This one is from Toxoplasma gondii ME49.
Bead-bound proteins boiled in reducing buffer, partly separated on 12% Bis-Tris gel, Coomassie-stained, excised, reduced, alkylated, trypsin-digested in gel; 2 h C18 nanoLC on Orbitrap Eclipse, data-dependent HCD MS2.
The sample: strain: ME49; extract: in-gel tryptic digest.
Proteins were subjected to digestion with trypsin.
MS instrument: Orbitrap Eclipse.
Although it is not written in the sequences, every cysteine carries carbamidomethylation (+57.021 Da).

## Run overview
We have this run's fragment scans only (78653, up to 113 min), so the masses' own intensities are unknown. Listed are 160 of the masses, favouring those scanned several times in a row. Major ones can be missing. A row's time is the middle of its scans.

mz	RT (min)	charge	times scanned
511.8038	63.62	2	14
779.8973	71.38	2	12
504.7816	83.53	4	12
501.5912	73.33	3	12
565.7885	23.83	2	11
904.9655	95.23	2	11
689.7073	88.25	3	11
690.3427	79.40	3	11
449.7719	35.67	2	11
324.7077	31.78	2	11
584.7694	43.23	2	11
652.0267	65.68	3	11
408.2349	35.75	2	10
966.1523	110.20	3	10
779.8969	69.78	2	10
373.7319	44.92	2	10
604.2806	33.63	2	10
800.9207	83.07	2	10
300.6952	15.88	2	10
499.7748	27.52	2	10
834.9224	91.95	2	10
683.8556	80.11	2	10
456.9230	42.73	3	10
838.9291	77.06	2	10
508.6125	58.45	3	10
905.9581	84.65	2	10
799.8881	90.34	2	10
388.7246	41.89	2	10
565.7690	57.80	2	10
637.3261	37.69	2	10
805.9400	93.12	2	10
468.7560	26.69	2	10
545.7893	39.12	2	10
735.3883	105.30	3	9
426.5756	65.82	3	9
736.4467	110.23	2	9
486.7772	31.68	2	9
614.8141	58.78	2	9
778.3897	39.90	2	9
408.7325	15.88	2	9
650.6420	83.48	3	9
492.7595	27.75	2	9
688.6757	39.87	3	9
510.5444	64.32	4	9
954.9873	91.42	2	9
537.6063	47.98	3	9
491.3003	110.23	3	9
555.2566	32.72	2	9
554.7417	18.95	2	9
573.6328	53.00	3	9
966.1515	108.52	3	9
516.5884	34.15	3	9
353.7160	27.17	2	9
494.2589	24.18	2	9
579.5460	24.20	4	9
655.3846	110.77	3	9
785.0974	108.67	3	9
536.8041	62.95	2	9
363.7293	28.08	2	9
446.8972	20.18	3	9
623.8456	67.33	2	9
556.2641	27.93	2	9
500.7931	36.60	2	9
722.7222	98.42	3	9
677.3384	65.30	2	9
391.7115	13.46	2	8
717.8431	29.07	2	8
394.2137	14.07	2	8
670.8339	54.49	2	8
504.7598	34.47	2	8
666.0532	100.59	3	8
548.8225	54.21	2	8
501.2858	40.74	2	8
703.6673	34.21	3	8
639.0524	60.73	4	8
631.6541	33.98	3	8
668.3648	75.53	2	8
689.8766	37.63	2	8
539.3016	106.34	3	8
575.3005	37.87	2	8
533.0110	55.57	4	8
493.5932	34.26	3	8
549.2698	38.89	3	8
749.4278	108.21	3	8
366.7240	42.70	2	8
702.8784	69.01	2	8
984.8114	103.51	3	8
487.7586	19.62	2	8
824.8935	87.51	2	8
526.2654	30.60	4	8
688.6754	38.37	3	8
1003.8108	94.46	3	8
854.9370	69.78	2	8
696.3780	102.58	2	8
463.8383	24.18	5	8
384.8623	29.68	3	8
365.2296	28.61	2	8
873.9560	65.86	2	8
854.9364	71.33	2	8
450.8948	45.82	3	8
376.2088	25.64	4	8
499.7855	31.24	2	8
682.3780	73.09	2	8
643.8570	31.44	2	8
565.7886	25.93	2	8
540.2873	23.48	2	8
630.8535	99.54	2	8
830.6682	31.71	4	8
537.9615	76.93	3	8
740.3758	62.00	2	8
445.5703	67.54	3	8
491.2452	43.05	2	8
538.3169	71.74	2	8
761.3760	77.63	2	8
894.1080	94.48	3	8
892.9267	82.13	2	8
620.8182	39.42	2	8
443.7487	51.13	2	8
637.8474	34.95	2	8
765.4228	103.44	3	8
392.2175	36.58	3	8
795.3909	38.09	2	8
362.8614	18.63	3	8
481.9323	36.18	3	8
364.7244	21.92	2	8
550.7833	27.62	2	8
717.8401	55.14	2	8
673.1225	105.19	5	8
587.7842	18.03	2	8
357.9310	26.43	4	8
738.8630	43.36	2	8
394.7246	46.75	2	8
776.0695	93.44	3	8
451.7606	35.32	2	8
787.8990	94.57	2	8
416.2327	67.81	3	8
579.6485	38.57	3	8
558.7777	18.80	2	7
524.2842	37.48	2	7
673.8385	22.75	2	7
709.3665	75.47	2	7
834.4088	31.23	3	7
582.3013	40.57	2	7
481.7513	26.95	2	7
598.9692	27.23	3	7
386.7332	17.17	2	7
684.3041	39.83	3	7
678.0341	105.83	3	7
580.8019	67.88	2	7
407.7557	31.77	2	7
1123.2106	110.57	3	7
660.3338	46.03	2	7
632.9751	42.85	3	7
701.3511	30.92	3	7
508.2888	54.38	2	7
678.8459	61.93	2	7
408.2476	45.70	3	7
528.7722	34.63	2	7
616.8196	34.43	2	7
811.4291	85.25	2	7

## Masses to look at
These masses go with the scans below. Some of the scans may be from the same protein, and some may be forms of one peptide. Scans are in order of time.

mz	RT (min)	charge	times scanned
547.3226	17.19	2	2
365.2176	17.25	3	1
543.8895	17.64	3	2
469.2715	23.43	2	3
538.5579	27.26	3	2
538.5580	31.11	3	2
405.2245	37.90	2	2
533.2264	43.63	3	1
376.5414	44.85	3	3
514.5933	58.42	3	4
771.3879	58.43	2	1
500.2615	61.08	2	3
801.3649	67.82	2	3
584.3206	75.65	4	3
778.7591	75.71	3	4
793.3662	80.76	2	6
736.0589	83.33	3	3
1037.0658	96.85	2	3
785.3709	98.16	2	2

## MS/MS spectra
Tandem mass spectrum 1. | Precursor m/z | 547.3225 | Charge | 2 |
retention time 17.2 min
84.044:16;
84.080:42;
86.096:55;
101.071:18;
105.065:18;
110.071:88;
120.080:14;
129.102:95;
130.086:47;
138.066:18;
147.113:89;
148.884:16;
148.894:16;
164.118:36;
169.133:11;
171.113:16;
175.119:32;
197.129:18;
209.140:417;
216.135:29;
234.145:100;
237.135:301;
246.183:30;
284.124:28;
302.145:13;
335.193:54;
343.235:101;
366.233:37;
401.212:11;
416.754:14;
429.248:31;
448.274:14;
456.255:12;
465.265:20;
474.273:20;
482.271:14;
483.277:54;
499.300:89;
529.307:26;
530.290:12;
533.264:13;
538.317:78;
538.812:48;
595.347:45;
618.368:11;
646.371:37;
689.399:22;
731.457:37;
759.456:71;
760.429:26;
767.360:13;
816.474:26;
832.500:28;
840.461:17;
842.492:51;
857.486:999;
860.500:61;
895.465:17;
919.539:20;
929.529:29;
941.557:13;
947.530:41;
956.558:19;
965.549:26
Call: RKVDFLTSK
Conf.: 99%
Protein: RNA helicase (TGME49_250770, A0A125YLG2)
Identified fragments: 84.08: imm. K-NH3 | 86.10: imm. L/I | 120.08: imm. F | 129.10: y1-H2O | 130.09: y1-NH3 | 147.11: y1 | 216.14: y2-H2O | 234.15: y2 | 335.19: y3 | 448.27: y4 | 465.27: b8-H2O^2+ | 474.27: b8^2+ | 482.27: b4-NH3 | 499.30: b4 | 538.32: prec-H2O^2+ | 538.81: prec-NH3^2+ | 595.35: y5 | 646.37: b5 | 731.46: a6 | 759.46: b6 | 832.50: a7 | 842.49: b7-H2O | 860.50: b7 | 919.54: y8-H2O | 929.53: b8-H2O | 947.53: b8
Probably co-isolated: HVPAAATTGLR, 2+, precursor 547.31. Ions: 175.12: y1 | 237.14: b2 | 689.40: y7 | 760.43: y8 | 857.49: y9 | 956.56: y10

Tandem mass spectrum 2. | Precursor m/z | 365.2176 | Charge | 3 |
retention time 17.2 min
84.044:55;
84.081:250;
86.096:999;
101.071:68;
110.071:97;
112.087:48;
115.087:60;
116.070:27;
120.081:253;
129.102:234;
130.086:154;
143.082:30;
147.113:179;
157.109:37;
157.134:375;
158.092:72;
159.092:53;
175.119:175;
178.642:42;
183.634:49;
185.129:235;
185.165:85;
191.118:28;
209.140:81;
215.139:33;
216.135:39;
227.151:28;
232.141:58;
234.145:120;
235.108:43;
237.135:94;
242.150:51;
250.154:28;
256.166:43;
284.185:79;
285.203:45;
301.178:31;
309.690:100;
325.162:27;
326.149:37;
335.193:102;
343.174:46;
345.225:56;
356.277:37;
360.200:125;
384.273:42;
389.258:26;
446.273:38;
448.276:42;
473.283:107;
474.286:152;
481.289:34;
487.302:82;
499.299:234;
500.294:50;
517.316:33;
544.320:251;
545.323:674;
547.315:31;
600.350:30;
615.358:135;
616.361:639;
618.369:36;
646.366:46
Same neutral mass as scan 1, in a different charge state and at about the same time. The peaks in common include that scan's b4, b5, y1, y2, y3 and y4.
Call: RKVDFLTSK
Conf.: 99%
Protein: RNA helicase (TGME49_250770, A0A125YLG2)
Identified fragments: 84.08: imm. K-NH3 | 86.10: imm. L/I | 112.09: imm. R-NH3 | 120.08: imm. F | 129.10: y1-H2O | 130.09: y1-NH3 | 147.11: y1 | 159.09: y3-H2O^2+ | 183.63: b3-H2O^2+ | 216.14: y2-H2O | 234.15: y2 | 250.15: b4^2+ | 285.20: b2 | 335.19: y3 | 356.28: a3 | 384.27: b3 | 448.28: y4 | 481.29: b4-H2O | 499.30: b4 | 618.37: a5 | 646.37: b5

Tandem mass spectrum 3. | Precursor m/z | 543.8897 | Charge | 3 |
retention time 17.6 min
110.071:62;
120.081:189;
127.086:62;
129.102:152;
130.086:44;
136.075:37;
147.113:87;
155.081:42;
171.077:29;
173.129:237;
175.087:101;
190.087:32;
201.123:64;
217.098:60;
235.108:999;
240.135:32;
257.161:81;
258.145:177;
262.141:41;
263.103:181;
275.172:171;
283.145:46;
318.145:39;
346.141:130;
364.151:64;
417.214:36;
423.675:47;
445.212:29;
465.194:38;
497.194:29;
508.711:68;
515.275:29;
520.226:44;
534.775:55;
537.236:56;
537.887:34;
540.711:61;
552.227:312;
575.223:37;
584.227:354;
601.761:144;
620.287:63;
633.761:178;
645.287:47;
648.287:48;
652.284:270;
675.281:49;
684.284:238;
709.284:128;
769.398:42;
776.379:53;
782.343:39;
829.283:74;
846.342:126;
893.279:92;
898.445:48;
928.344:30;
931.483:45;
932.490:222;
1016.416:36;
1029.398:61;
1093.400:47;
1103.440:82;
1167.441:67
Call: DFTVSSM[Oxidation]HGDM[Oxidation]DQK
Conf.: 99%
Protein: RNA helicase (TGME49_250770, A0A125YLG2)
Identified fragments: 110.07: imm. H | 120.08: imm. F | 129.10: y1-H2O | 130.09: y1-NH3 | 147.11: y1 | 173.13: TV-CO internal | 201.12: TV internal | 235.11: a2 | 257.16: y2-H2O | 258.15: y2-NH3 | 263.10: b2 | 275.17: y2 | 346.14: b3-H2O | 364.15: b3 | 423.68: y7^2+ | 445.21: b4-H2O | 465.19: y8-CH4SO^2+ | 497.19: y8^2+ | 508.71: y9-CH4SO^2+ | 537.24: y4 | 537.89: prec-H2O^3+ | 540.71: y9^2+ | 552.23: y10-CH4SO^2+ | 575.22: y10-H2O^2+ | 584.23: y10^2+ | 601.76: y11-CH4SO^2+ | 633.76: y11^2+ | 645.29: y6-CH4SO | 652.28: y12-CH4SO^2+ | 675.28: y12-H2O^2+ | 684.28: y12^2+ | 709.28: y6 | 782.34: y7-CH4SO | 846.34: y7 | 1016.42: y9-CH4SO | 1103.44: y10-CH4SO | 1167.44: y10

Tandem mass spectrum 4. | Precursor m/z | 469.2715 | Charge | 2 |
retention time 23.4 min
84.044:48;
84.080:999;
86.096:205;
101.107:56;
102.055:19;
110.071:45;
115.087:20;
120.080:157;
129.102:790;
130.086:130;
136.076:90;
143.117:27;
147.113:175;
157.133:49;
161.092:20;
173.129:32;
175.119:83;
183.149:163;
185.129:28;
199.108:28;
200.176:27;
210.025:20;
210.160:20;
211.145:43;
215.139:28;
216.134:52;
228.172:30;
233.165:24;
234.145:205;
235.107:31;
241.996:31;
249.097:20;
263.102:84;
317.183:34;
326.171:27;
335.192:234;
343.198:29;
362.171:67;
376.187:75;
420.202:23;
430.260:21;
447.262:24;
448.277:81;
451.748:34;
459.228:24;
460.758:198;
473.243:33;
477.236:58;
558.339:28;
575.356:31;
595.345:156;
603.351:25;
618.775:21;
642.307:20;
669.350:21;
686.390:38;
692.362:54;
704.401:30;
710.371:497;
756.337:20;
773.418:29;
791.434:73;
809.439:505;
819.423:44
Relative to scan 1, the neutral mass is about 156.10 Da lighter. The peaks in common include that scan's y1, y2, y3, y4 and y5. Shifted by that mass: that scan's b4 to 343.20 (b3 here), b6 to 603.35 (b5 here), b7 to 704.40 (b6 here), b8 to 791.43 (b7 here).
Call: KVDFLTSK
Conf.: 99%
Protein: RNA helicase (TGME49_250770, A0A125YLG2)
Identified fragments: 84.08: imm. K-NH3 | 86.10: imm. L/I | 101.11: a1 | 120.08: imm. F | 129.10: y1-H2O | 130.09: y1-NH3 | 147.11: y1 | 200.18: a2 | 210.16: b2-H2O | 211.15: b2-NH3 | 215.14: LT internal | 216.13: y2-H2O | 228.17: b2 | 234.15: y2 | 235.11: DF-CO internal | 263.10: DF internal | 317.18: y3-H2O | 326.17: b3-NH3 | 335.19: y3 | 343.20: b3 | 362.17: VDF internal | 376.19: DFL internal | 448.28: y4 | 460.76: prec-NH3^2+ | 473.24: b4-NH3 | 477.24: DFLT internal | 575.36: a5 | 595.35: y5 | 603.35: b5 | 686.39: b6-H2O | 692.36: y6-H2O | 704.40: b6 | 710.37: y6 | 773.42: b7-H2O | 791.43: b7 | 809.44: y7

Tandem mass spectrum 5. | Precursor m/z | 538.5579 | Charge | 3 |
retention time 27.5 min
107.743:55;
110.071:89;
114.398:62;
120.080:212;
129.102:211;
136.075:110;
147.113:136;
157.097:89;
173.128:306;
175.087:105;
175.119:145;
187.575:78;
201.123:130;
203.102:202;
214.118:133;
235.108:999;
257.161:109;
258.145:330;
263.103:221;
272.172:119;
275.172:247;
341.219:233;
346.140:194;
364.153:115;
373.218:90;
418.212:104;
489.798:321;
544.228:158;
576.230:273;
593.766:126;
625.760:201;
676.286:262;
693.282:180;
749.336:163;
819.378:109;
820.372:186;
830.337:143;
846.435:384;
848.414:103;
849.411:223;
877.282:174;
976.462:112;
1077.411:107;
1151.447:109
Against scan 3, this peptide measures about 16.00 Da lighter. The peaks in common include that scan's b2, b3, y1 and y2. Moved by the same mass, divided by the ion's charge: scan 3's y6 to 693.28, y7 to 830.34, y10 to 1151.45, y10^2+ to 576.23, y11^2+ to 625.76.
Call: DFTVSSM[Oxidation]HGDMDQK
Conf.: 99%
Protein: RNA helicase (TGME49_250770, A0A125YLG2)
Identified fragments: 110.07: imm. H | 120.08: imm. F | 129.10: y1-H2O | 147.11: y1 | 173.13: TV-CO internal | 201.12: TV internal | 235.11: a2 | 257.16: y2-H2O | 258.15: y2-NH3 | 263.10: b2 | 275.17: y2 | 346.14: b3-H2O | 364.15: b3 | 544.23: y10-CH4SO^2+ | 576.23: y10^2+ | 593.77: y11-CH4SO^2+ | 625.76: y11^2+ | 676.29: y12^2+ | 693.28: y6 | 830.34: y7 | 1151.45: y10

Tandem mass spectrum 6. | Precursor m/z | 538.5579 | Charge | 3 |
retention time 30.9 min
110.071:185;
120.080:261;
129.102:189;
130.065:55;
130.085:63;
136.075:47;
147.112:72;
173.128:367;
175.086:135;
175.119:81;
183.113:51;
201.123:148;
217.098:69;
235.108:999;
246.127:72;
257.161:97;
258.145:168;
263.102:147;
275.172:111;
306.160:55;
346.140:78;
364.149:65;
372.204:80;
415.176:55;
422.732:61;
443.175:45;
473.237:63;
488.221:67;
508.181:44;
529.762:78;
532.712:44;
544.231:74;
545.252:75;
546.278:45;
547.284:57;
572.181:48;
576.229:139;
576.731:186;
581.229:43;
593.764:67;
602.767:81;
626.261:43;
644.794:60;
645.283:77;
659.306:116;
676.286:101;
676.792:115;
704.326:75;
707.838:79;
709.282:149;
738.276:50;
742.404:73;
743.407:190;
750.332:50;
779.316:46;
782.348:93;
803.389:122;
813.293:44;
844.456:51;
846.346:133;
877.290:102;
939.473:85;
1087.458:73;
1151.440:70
Same precursor as scan 5, but 3 min later. A modification may sit on another residue here, which would move the fragments between the two sites. Shared peaks include that scan's b2, b3, y1, y2, y10, y10^2+ and y12^2+.
Call: DFTVSSMHGDM[Oxidation]DQK
Conf.: 99%
Protein: RNA helicase (TGME49_250770, A0A125YLG2)
Identified fragments: 110.07: imm. H | 120.08: imm. F | 129.10: y1-H2O | 130.09: y1-NH3 | 147.11: y1 | 173.13: TV-CO internal | 183.11: TV-H2O internal | 201.12: TV internal | 235.11: a2 | 257.16: y2-H2O | 258.15: y2-NH3 | 263.10: b2 | 275.17: y2 | 346.14: b3-H2O | 364.15: b3 | 473.24: y4-CH4SO | 532.71: y9^2+ | 544.23: y10-CH4SO^2+ | 576.23: y10^2+ | 576.73: y10^2+ isotope | 645.28: y6-CH4SO | 676.29: y12^2+ | 676.79: y12^2+ isotope | 709.28: y6 | 782.35: y7-CH4SO | 846.35: y7 | 1151.44: y10

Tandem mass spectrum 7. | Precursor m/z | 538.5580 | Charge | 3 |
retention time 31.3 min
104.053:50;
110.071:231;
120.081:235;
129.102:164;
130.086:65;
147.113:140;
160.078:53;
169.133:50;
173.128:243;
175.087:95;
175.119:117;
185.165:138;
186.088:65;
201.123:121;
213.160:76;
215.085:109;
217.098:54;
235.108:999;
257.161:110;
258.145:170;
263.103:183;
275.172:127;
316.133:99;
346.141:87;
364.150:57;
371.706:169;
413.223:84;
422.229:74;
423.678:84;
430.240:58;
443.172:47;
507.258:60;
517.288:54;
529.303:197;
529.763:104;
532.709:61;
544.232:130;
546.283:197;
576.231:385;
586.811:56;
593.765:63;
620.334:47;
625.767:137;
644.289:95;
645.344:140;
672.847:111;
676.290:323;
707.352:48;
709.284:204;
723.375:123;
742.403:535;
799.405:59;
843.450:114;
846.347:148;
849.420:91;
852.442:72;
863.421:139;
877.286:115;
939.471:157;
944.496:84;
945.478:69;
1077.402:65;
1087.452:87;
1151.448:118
Same precursor as scan 5, but 4 min later. A modification may sit on another residue here, which would move the fragments between the two sites. The peaks in common include scan 5's b2, b3, y1, y2, y10, y10^2+, y11^2+ and y12^2+.
Call: DFTVSSMHGDM[Oxidation]DQK
Conf.: 99%
Protein: RNA helicase (TGME49_250770, A0A125YLG2)
Identified fragments: 104.05: imm. M | 110.07: imm. H | 120.08: imm. F | 129.10: y1-H2O | 130.09: y1-NH3 | 147.11: y1 | 173.13: TV-CO internal | 201.12: TV internal | 235.11: a2 | 257.16: y2-H2O | 258.15: y2-NH3 | 263.10: b2 | 275.17: y2 | 346.14: b3-H2O | 364.15: b3 | 423.68: y7^2+ | 443.17: SSMH internal | 532.71: y9^2+ | 544.23: y10-CH4SO^2+ | 576.23: y10^2+ | 593.77: y11-CH4SO^2+ | 625.77: y11^2+ | 644.29: y12-CH4SO^2+ | 676.29: y12^2+ | 709.28: y6 | 846.35: y7 | 1087.45: y10-CH4SO | 1151.45: y10

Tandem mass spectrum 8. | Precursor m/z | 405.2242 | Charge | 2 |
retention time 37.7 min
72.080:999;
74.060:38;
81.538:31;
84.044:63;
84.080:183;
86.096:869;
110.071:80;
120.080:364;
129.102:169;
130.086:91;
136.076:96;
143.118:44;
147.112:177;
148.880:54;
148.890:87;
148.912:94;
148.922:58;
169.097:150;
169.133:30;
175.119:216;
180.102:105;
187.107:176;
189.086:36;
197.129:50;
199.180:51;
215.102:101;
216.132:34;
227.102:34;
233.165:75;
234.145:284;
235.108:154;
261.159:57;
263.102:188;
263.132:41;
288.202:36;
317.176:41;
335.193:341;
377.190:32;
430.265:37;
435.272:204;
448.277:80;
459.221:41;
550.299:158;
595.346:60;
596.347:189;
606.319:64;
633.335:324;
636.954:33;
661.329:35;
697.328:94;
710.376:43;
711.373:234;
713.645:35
Compared with scan 4, this peptide measures about 128.09 Da lighter. Shared peaks include that scan's y1, y2, y3, y4, y5 and y6. Shifted by that mass: that scan's b3 to 215.10 (b2 here).
Call: VDFLTSK
Conf.: 99%
Protein: RNA helicase (TGME49_250770, A0A125YLG2)
Identified fragments: 72.08: imm. V | 74.06: imm. T | 84.08: imm. K-NH3 | 86.10: imm. L/I | 120.08: imm. F | 129.10: y1-H2O | 130.09: y1-NH3 | 147.11: y1 | 187.11: a2 | 189.09: TS internal | 215.10: b2 | 216.13: y2-H2O | 233.17: FL-CO internal | 234.15: y2 | 235.11: DF-CO internal | 261.16: FL internal | 263.10: DF internal | 335.19: y3 | 430.27: y4-H2O | 448.28: y4 | 595.35: y5 | 710.38: y6

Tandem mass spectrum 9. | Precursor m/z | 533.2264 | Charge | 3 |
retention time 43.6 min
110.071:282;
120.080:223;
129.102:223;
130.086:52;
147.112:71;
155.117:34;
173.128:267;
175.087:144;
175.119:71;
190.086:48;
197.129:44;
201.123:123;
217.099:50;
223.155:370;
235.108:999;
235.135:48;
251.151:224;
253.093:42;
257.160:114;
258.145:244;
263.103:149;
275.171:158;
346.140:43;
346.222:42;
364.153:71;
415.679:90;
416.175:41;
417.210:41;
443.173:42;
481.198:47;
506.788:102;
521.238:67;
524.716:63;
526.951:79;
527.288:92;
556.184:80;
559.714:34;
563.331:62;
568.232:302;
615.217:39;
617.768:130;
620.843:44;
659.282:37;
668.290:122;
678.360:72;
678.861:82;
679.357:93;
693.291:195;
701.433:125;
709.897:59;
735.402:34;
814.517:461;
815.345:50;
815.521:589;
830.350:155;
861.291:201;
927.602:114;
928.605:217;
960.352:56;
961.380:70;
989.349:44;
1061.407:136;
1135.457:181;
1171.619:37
Relative to scan 5, the neutral mass is about 15.99 Da lighter. The peaks in common include that scan's b2, b3, y1, y2, y6 and y7. Moved by the same mass, divided by the ion's charge: scan 5's y10 to 1135.46, y10^2+ to 568.23, y11^2+ to 617.77, y12^2+ to 668.29.
Call: DFTVSSMHGDMDQK
Conf.: 99%
Protein: RNA helicase (TGME49_250770, A0A125YLG2)
Identified fragments: 110.07: imm. H | 120.08: imm. F | 129.10: y1-H2O | 130.09: y1-NH3 | 147.11: y1 | 173.13: TV-CO internal | 201.12: TV internal | 235.11: a2 | 257.16: y2-H2O | 258.15: y2-NH3 | 263.10: b2 | 275.17: y2 | 346.14: b3-H2O | 364.15: b3 | 415.68: y7^2+ | 443.17: SSMH internal | 481.20: y8^2+ | 521.24: y4 | 524.72: y9^2+ | 559.71: y10-NH3^2+ | 568.23: y10^2+ | 617.77: y11^2+ | 659.28: y12-H2O^2+ | 668.29: y12^2+ | 693.29: y6 | 830.35: y7 | 961.38: y8 | 1135.46: y10

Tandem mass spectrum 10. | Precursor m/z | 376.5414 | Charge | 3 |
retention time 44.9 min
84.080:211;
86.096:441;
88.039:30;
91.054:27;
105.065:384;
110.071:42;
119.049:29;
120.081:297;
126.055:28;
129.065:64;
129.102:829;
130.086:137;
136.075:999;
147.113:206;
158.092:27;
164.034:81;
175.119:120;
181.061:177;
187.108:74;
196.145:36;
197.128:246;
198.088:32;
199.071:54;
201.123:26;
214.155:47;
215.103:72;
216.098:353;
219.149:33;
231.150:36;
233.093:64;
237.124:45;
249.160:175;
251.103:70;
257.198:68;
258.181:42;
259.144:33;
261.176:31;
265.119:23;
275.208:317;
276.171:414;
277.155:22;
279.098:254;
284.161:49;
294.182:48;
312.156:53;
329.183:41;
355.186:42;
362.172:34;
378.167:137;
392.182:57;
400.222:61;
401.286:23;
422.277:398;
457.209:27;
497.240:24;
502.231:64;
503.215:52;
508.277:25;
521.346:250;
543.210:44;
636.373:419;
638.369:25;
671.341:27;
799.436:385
Call: SQIYDVFKK
Conf.: 99%
Protein: RNA helicase (TGME49_250770, A0A125YLG2)
Identified fragments: 84.08: imm. K-NH3 | 86.10: imm. L/I | 88.04: imm. D | 120.08: imm. F | 129.10: y1-H2O | 130.09: y1-NH3 | 136.08: imm. Y | 147.11: y1 | 187.11: DV-CO internal | 198.09: b2-H2O | 199.07: b2-NH3 | 215.10: DV internal | 216.10: b2 | 249.16: IY-CO internal | 251.10: YD-CO internal | 257.20: y2-H2O | 258.18: y2-NH3 | 261.18: y4^2+ | 275.21: y2 | 276.17: FK internal | 277.16: IY internal | 279.10: YD internal | 312.16: b3-NH3 | 329.18: b3 | 362.17: DVF internal | 378.17: YDV internal | 392.18: IYD internal | 400.22: y6^2+ | 422.28: y3 | 521.35: y4 | 636.37: y5 | 799.44: y6

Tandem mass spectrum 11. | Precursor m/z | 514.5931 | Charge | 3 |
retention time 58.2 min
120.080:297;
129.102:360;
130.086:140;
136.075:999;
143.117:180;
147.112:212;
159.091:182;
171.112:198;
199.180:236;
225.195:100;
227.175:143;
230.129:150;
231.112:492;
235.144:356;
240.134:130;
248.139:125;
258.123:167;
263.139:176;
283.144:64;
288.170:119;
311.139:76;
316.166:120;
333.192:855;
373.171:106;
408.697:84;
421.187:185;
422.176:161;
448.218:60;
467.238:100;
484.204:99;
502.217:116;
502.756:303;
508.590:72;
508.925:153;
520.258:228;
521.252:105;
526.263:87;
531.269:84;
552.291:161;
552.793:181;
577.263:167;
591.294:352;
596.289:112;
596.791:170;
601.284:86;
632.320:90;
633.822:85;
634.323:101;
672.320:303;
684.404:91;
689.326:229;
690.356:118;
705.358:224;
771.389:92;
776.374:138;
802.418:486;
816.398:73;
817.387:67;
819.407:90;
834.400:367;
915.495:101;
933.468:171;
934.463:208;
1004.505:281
Call: QFYVAVEKEDWK
Conf.: 99%
Protein: RNA helicase (TGME49_250770, A0A125YLG2)
Identified fragments: 120.08: imm. F | 129.10: y1-H2O | 130.09: y1-NH3 | 136.08: imm. Y | 143.12: VA-CO internal | 147.11: y1 | 159.09: imm. W | 171.11: VA internal | 235.14: YV-CO internal | 248.14: a2 | 258.12: b2-H2O | 263.14: YV internal | 283.14: FY-CO internal | 311.14: FY internal | 316.17: y2-NH3 | 333.19: y2 | 373.17: KED internal | 408.70: y6-H2O^2+ | 421.19: b3-H2O | 448.22: y3 | 467.24: y7^2+ | 502.22: EKED internal | 502.76: y8^2+ | 508.59: prec-H2O^3+ | 520.26: b4-H2O | 552.29: y9^2+ | 552.79: y9^2+ isotope | 577.26: y4 | 591.29: b5-H2O | 596.29: b10-H2O^2+ | 633.82: y10^2+ | 634.32: y10^2+ isotope | 689.33: b11-H2O^2+ | 690.36: b6-H2O | 705.36: y5 | 771.39: prec^2+ | 819.41: b7-H2O | 834.40: y6 | 933.47: y7 | 1004.51: y8

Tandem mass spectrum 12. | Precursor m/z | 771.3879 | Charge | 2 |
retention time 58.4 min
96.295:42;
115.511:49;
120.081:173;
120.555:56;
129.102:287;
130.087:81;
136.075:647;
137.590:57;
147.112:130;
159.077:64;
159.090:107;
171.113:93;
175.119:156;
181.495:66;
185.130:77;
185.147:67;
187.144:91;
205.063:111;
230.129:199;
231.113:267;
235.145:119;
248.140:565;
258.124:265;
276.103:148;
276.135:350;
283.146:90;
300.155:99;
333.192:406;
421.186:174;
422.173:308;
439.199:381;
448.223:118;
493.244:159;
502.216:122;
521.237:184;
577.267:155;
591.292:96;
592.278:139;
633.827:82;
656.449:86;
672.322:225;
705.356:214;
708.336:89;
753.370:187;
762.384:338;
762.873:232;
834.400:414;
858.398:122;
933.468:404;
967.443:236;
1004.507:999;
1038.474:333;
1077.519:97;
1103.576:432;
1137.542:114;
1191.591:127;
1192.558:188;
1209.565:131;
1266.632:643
The same neutral mass as scan 11, at another charge and at about the same time. The peaks in common include scan 11's y2, y3, y4, y5, y6, y7, y8 and y10^2+.
Call: QFYVAVEKEDWK
Conf.: 99%
Protein: RNA helicase (TGME49_250770, A0A125YLG2)
Identified fragments: 120.08: imm. F | 129.10: y1-H2O | 130.09: y1-NH3 | 136.08: imm. Y | 147.11: y1 | 159.09: imm. W | 171.11: VA internal | 248.14: a2 | 258.12: b2-H2O | 276.14: b2 | 300.16: AVE internal | 333.19: y2 | 421.19: b3-H2O | 422.17: b3-NH3 | 439.20: b3 | 448.22: y3 | 502.22: EKED internal | 521.24: b4-NH3 | 577.27: y4 | 591.29: b5-H2O | 592.28: b5-NH3 | 633.83: y10^2+ | 705.36: y5 | 762.38: prec-H2O^2+ | 762.87: prec-NH3^2+ | 834.40: y6 | 933.47: y7 | 1004.51: y8 | 1077.52: b9-NH3 | 1103.58: y9 | 1192.56: b10-NH3 | 1266.63: y10

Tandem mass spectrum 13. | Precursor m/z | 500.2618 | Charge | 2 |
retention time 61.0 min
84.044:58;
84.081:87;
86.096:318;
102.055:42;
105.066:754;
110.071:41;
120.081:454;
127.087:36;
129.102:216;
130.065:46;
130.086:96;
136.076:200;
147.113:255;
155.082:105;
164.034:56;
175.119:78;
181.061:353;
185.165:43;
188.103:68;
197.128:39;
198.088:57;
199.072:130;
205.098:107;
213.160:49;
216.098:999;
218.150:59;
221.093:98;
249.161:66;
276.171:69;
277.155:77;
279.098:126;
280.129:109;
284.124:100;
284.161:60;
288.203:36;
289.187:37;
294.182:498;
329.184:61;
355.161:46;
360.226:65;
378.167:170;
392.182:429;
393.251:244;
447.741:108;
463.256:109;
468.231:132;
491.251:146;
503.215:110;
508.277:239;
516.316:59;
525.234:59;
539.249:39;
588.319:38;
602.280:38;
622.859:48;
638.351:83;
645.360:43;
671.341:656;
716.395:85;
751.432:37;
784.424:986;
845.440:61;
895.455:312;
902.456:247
Against scan 10, the neutral mass is about 128.09 Da lighter. Shared peaks include scan 10's b2, b3 and y1. Shifted by that mass: that scan's y3 to 294.18 (y2 here), y4 to 393.25 (y3 here), y5 to 508.28 (y4 here), y6 to 671.34 (y5 here).
Call: SQIYDVFK
Conf.: 99%
Protein: RNA helicase (TGME49_250770, A0A125YLG2)
Identified fragments: 84.04: imm. Q-NH3 | 84.08: imm. K-NH3 | 86.10: imm. L/I | 120.08: imm. F | 129.10: y1-H2O | 130.09: y1-NH3 | 136.08: imm. Y | 147.11: y1 | 188.10: a2 | 198.09: b2-H2O | 199.07: b2-NH3 | 216.10: b2 | 276.17: y2-H2O | 277.16: y2-NH3 | 279.10: YD internal | 294.18: y2 | 329.18: b3 | 378.17: YDV internal | 392.18: IYD internal | 393.25: y3 | 447.74: y7-H2O^2+ | 491.25: prec-H2O^2+ | 508.28: y4 | 525.23: YDVF internal | 671.34: y5 | 784.42: y6 | 895.46: y7-NH3

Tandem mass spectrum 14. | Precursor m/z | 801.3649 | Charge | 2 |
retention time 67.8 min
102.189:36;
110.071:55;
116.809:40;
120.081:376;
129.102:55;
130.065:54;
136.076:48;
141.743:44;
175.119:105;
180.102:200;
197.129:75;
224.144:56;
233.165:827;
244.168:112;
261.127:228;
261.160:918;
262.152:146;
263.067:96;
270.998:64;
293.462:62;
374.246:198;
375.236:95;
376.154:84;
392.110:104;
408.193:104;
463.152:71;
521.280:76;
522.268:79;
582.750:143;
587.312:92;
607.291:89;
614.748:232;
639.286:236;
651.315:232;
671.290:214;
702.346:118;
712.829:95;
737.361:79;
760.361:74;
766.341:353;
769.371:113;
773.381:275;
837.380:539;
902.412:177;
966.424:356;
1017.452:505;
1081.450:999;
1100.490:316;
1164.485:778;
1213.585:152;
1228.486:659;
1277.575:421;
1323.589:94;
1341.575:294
Call: LFIM[Oxidation]DEADEM[Oxidation]LSR
Conf.: 99%
Protein: RNA helicase (TGME49_250770, A0A125YLG2)
Identified fragments: 120.08: imm. F | 175.12: y1 | 233.17: a2 | 261.13: IM[Oxidation] internal | 261.16: b2 | 262.15: y2 | 374.25: b3 | 375.24: y3 | 376.15: IM[Oxidation]D internal | 408.19: FIM[Oxidation] internal | 463.15: M[Oxidation]DEA internal | 521.28: b4 | 522.27: y4 | 582.75: y10-CH4SO^2+ | 587.31: y5-CH4SO | 614.75: y10^2+ | 639.29: y11-CH4SO^2+ | 651.32: y5 | 671.29: y11^2+ | 702.35: y6-CH4SO | 766.34: y6 | 769.37: prec-CH4SO^2+ | 773.38: y7-CH4SO | 837.38: y7 | 966.42: y8 | 1017.45: y9-CH4SO | 1081.45: y9 | 1164.49: y10-CH4SO | 1228.49: y10 | 1277.58: y11-CH4SO | 1341.58: y11

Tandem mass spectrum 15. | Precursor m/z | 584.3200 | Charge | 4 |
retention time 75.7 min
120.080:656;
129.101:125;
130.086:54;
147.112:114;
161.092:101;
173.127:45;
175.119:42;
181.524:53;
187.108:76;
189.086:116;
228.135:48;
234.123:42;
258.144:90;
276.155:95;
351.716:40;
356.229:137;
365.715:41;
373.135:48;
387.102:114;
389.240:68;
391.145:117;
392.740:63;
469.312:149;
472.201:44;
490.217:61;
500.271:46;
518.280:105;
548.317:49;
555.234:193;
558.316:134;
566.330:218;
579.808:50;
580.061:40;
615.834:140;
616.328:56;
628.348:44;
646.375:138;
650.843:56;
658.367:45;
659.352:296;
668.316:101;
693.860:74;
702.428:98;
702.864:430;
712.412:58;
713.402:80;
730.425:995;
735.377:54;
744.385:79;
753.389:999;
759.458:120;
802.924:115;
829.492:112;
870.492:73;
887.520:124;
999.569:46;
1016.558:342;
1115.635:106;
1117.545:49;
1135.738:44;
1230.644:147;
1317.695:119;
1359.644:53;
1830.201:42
Call: KGVAINFVTSSDVEQLKEIEK
Conf.: 99%
Protein: RNA helicase (TGME49_250770, A0A125YLG2)
Identified fragments: 120.08: imm. F | 129.10: y1-H2O | 130.09: y1-NH3 | 147.11: y1 | 161.09: TS-CO internal | 189.09: TS internal | 228.14: IN internal | 258.14: y2-H2O | 276.16: y2 | 356.23: b4 | 365.72: b7^2+ | 389.24: y3 | 391.15: TSSD internal | 469.31: b5 | 472.20: DVEQ internal | 500.27: y4-H2O | 518.28: y4 | 558.32: y9^2+ | 566.33: b6-NH3 | 579.81: prec-H2O^4+ | 580.06: prec-NH3^4+ | 615.83: y10^2+ | 646.38: y5 | 650.84: b13-H2O^2+ | 659.35: y11^2+ | 693.86: y12-H2O^2+ | 702.43: a7 | 702.86: y12^2+ | 712.41: b7-H2O | 713.40: b7-NH3 | 730.43: b7 | 744.39: y13-H2O^2+ | 753.39: y13^2+ | 759.46: y6 | 802.92: y14^2+ | 829.49: b8 | 870.49: y7-NH3 | 887.52: y7 | 999.57: b10-H2O | 1016.56: y8 | 1115.64: y9 | 1230.64: y10 | 1317.70: y11

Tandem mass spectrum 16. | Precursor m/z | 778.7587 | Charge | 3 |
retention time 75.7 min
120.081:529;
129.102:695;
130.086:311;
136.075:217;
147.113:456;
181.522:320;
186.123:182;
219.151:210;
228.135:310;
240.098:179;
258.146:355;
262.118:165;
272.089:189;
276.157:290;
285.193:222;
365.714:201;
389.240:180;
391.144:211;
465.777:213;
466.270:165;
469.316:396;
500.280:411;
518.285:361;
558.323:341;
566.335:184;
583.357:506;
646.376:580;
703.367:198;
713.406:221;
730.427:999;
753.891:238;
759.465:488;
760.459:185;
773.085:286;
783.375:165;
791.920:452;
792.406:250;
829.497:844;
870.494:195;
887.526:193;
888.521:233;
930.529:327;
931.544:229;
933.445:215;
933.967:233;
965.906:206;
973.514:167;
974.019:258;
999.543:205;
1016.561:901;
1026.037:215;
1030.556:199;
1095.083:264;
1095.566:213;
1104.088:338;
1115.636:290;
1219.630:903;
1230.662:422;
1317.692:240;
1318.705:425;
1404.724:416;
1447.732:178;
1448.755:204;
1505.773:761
Same neutral mass as scan 15, in a different charge state and at about the same time. Recurring here: scan 15's y5, y6, y7, y8, y9, y9^2+, y10 and y11.
Call: KGVAINFVTSSDVEQLKEIEK
Conf.: 99%
Protein: RNA helicase (TGME49_250770, A0A125YLG2)
Identified fragments: 120.08: imm. F | 129.10: y1-H2O | 130.09: y1-NH3 | 147.11: y1 | 186.12: b2 | 228.14: IN internal | 258.15: y2-H2O | 262.12: NF internal | 276.16: y2 | 285.19: b3 | 365.71: b7^2+ | 389.24: y3 | 391.14: TSSD internal | 465.78: b9^2+ | 469.32: b5 | 500.28: y4-H2O | 518.29: y4 | 558.32: y9^2+ | 566.34: b6-NH3 | 583.36: b6 | 646.38: y5 | 713.41: b7-NH3 | 730.43: b7 | 759.47: y6 | 773.09: prec-NH3^3+ | 829.50: b8 | 870.49: y7-NH3 | 887.53: y7 | 930.53: b9 | 973.51: b18^2+ | 974.02: b18^2+ isotope | 1016.56: y8 | 1095.08: y20-NH3^2+ | 1115.64: y9 | 1219.63: b12 | 1230.66: y10 | 1317.69: y11 | 1318.71: b13 | 1404.72: y12 | 1447.73: b14 | 1505.77: y13

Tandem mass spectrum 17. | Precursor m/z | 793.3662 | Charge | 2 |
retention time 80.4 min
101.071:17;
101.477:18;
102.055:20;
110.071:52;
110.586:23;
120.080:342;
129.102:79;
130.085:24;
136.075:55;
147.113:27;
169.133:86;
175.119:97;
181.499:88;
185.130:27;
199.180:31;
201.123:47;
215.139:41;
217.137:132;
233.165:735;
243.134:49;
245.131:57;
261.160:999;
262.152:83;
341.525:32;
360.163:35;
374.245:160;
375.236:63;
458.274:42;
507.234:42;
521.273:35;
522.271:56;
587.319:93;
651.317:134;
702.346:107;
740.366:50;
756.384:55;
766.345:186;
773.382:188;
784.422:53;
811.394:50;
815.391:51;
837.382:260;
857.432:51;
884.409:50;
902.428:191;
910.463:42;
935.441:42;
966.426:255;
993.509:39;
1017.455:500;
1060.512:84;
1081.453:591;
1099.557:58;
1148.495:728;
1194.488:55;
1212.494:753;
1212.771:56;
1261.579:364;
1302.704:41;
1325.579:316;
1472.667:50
Against scan 14, the neutral mass is about 16.00 Da lighter. The peaks in common include that scan's y2, y3, y4, y5, y6, y7, y8 and y9. Moved by the same mass: scan 14's y10 to 1212.49, y11 to 1325.58.
Call: LFIMDEADEM[Oxidation]LSR
Conf.: 99%
Protein: RNA helicase (TGME49_250770, A0A125YLG2)
Identified fragments: 102.06: imm. E | 120.08: imm. F | 175.12: y1 | 201.12: LS internal | 217.14: IM-CO internal | 233.17: a2 | 245.13: IM internal | 261.16: b2 | 262.15: y2 | 360.16: IMD internal | 374.25: b3 | 375.24: y3 | 458.27: y4-CH4SO | 522.27: y4 | 587.32: y5-CH4SO | 651.32: y5 | 702.35: y6-CH4SO | 766.35: y6 | 773.38: y7-CH4SO | 837.38: y7 | 902.43: y8-CH4SO | 966.43: y8 | 1017.46: y9-CH4SO | 1081.45: y9 | 1148.50: y10-CH4SO | 1194.49: y10-H2O | 1212.49: y10 | 1261.58: y11-CH4SO | 1325.58: y11

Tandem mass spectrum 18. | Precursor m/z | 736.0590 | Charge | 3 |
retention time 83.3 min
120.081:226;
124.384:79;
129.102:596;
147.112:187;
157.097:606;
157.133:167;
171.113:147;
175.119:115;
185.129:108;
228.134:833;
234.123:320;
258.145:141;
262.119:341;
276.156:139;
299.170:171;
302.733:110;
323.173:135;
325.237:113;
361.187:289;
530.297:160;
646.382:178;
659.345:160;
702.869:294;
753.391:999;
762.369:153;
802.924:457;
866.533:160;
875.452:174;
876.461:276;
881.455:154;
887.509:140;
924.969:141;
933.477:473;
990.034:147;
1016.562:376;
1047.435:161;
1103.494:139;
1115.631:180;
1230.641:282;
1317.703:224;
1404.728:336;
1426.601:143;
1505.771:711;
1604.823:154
Compared with scan 15, the neutral mass is about 128.10 Da lighter. Recurring here: that scan's y8, y9, y10, y11, y11^2+, y12^2+, y13^2+ and y14^2+. Moved by the same mass: that scan's b4 to 228.13 (b3 here).
Call: GVAINFVTSSDVEQLKEIEK
Conf.: 99%
Protein: RNA helicase (TGME49_250770, A0A125YLG2)
Identified fragments: 120.08: imm. F | 129.10: a2 | 147.11: y1 | 157.10: b2 | 157.13: AI-CO internal | 171.11: VA internal | 185.13: AI internal | 228.13: b3 | 234.12: NF-CO internal | 258.15: y2-H2O | 262.12: NF internal | 276.16: y2 | 299.17: AIN internal | 361.19: NFV internal | 646.38: y5 | 659.35: y11^2+ | 702.87: y12^2+ | 753.39: y13^2+ | 802.92: y14^2+ | 876.46: y15^2+ | 887.51: y7 | 924.97: y16-NH3^2+ | 933.48: y16^2+ | 990.03: y17^2+ | 1016.56: y8 | 1115.63: y9 | 1230.64: y10 | 1317.70: y11 | 1404.73: y12 | 1505.77: y13 | 1604.82: y14

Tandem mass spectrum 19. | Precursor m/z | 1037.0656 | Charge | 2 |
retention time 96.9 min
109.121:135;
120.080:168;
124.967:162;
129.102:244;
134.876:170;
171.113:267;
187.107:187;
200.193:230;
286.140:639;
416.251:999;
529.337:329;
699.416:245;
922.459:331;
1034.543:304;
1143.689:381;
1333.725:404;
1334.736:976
Call: GIDVQQVSLVINYDLPATK
Conf.: 90%
Protein: RNA helicase (TGME49_250770, A0A125YLG2)
Identified fragments: 129.10: y1-H2O | 171.11: b2 | 187.11: VS internal | 286.14: b3 | 416.25: y4 | 529.34: y5 | 1034.54: y9 | 1333.73: y12

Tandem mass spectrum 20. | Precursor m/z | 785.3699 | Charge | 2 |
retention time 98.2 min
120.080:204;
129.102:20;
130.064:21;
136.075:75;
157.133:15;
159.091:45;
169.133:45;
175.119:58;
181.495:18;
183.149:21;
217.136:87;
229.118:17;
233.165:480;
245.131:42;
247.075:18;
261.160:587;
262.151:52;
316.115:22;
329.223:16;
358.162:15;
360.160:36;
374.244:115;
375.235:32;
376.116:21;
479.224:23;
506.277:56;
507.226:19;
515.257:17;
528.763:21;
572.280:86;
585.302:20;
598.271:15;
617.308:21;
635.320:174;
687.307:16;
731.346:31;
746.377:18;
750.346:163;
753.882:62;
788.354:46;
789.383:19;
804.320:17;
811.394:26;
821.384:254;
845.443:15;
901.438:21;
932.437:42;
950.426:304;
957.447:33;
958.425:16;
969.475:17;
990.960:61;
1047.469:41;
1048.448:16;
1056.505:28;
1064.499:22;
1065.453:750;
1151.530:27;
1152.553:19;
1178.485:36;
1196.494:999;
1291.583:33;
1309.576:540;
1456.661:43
Relative to scan 17, this peptide measures about 15.99 Da lighter. Recurring here: scan 17's b2, b3, y1, y2 and y3. Shifted by that mass: scan 17's y4 to 506.28, y5 to 635.32, y6 to 750.35, y7 to 821.38, y8 to 950.43.
Call: LFIMDEADEMLSR
Conf.: 99%
Protein: RNA helicase (TGME49_250770, A0A125YLG2)
Identified fragments: 120.08: imm. F | 175.12: y1 | 217.14: IM-CO internal | 233.17: a2 | 245.13: IM internal | 247.08: MD internal | 261.16: b2 | 262.15: y2 | 316.12: DEA internal | 360.16: IMD internal | 374.24: b3 | 375.24: y3 | 376.12: MDE internal | 506.28: y4 | 507.23: FIMD internal | 617.31: y5-H2O | 635.32: y5 | 731.35: b6-H2O | 750.35: y6 | 821.38: y7 | 950.43: y8 | 1065.45: y9 | 1178.49: y10-H2O | 1196.49: y10 | 1309.58: y11

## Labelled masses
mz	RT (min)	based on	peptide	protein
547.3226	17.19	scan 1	RKVDFLTSK	RNA helicase (A0A125YLG2)
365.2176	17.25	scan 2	RKVDFLTSK	RNA helicase (A0A125YLG2)
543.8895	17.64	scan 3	DFTVSSM[Oxidation]HGDM[Oxidation]DQK	RNA helicase (A0A125YLG2)
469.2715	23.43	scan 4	KVDFLTSK	RNA helicase (A0A125YLG2)
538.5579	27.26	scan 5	DFTVSSM[Oxidation]HGDMDQK	RNA helicase (A0A125YLG2)
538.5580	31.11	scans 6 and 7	DFTVSSMHGDM[Oxidation]DQK	RNA helicase (A0A125YLG2)
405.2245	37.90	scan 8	VDFLTSK	RNA helicase (A0A125YLG2)
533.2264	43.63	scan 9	DFTVSSMHGDMDQK	RNA helicase (A0A125YLG2)
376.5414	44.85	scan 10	SQIYDVFKK	RNA helicase (A0A125YLG2)
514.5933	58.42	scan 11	QFYVAVEKEDWK	RNA helicase (A0A125YLG2)
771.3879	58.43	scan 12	QFYVAVEKEDWK	RNA helicase (A0A125YLG2)
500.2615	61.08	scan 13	SQIYDVFK	RNA helicase (A0A125YLG2)
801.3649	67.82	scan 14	LFIM[Oxidation]DEADEM[Oxidation]LSR	RNA helicase (A0A125YLG2)
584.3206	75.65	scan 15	KGVAINFVTSSDVEQLKEIEK	RNA helicase (A0A125YLG2)
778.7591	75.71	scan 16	KGVAINFVTSSDVEQLKEIEK	RNA helicase (A0A125YLG2)
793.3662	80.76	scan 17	LFIMDEADEM[Oxidation]LSR	RNA helicase (A0A125YLG2)
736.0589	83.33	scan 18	GVAINFVTSSDVEQLKEIEK	RNA helicase (A0A125YLG2)
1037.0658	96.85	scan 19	GIDVQQVSLVINYDLPATK	RNA helicase (A0A125YLG2)
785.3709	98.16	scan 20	LFIMDEADEMLSR	RNA helicase (A0A125YLG2)

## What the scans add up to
- Scans 1, 2, 3, 4, 5, 6, 7, 8, 9, 10, 11, 12, 13, 14, 15, 16, 17, 18, 19 and 20: 11 peptides of RNA helicase (TGME49_250770, A0A125YLG2). These scans cover residues 184-196, 200-208, 254-265, 289-297, 302-315, 341-359 and 375-395 of its 412 residues.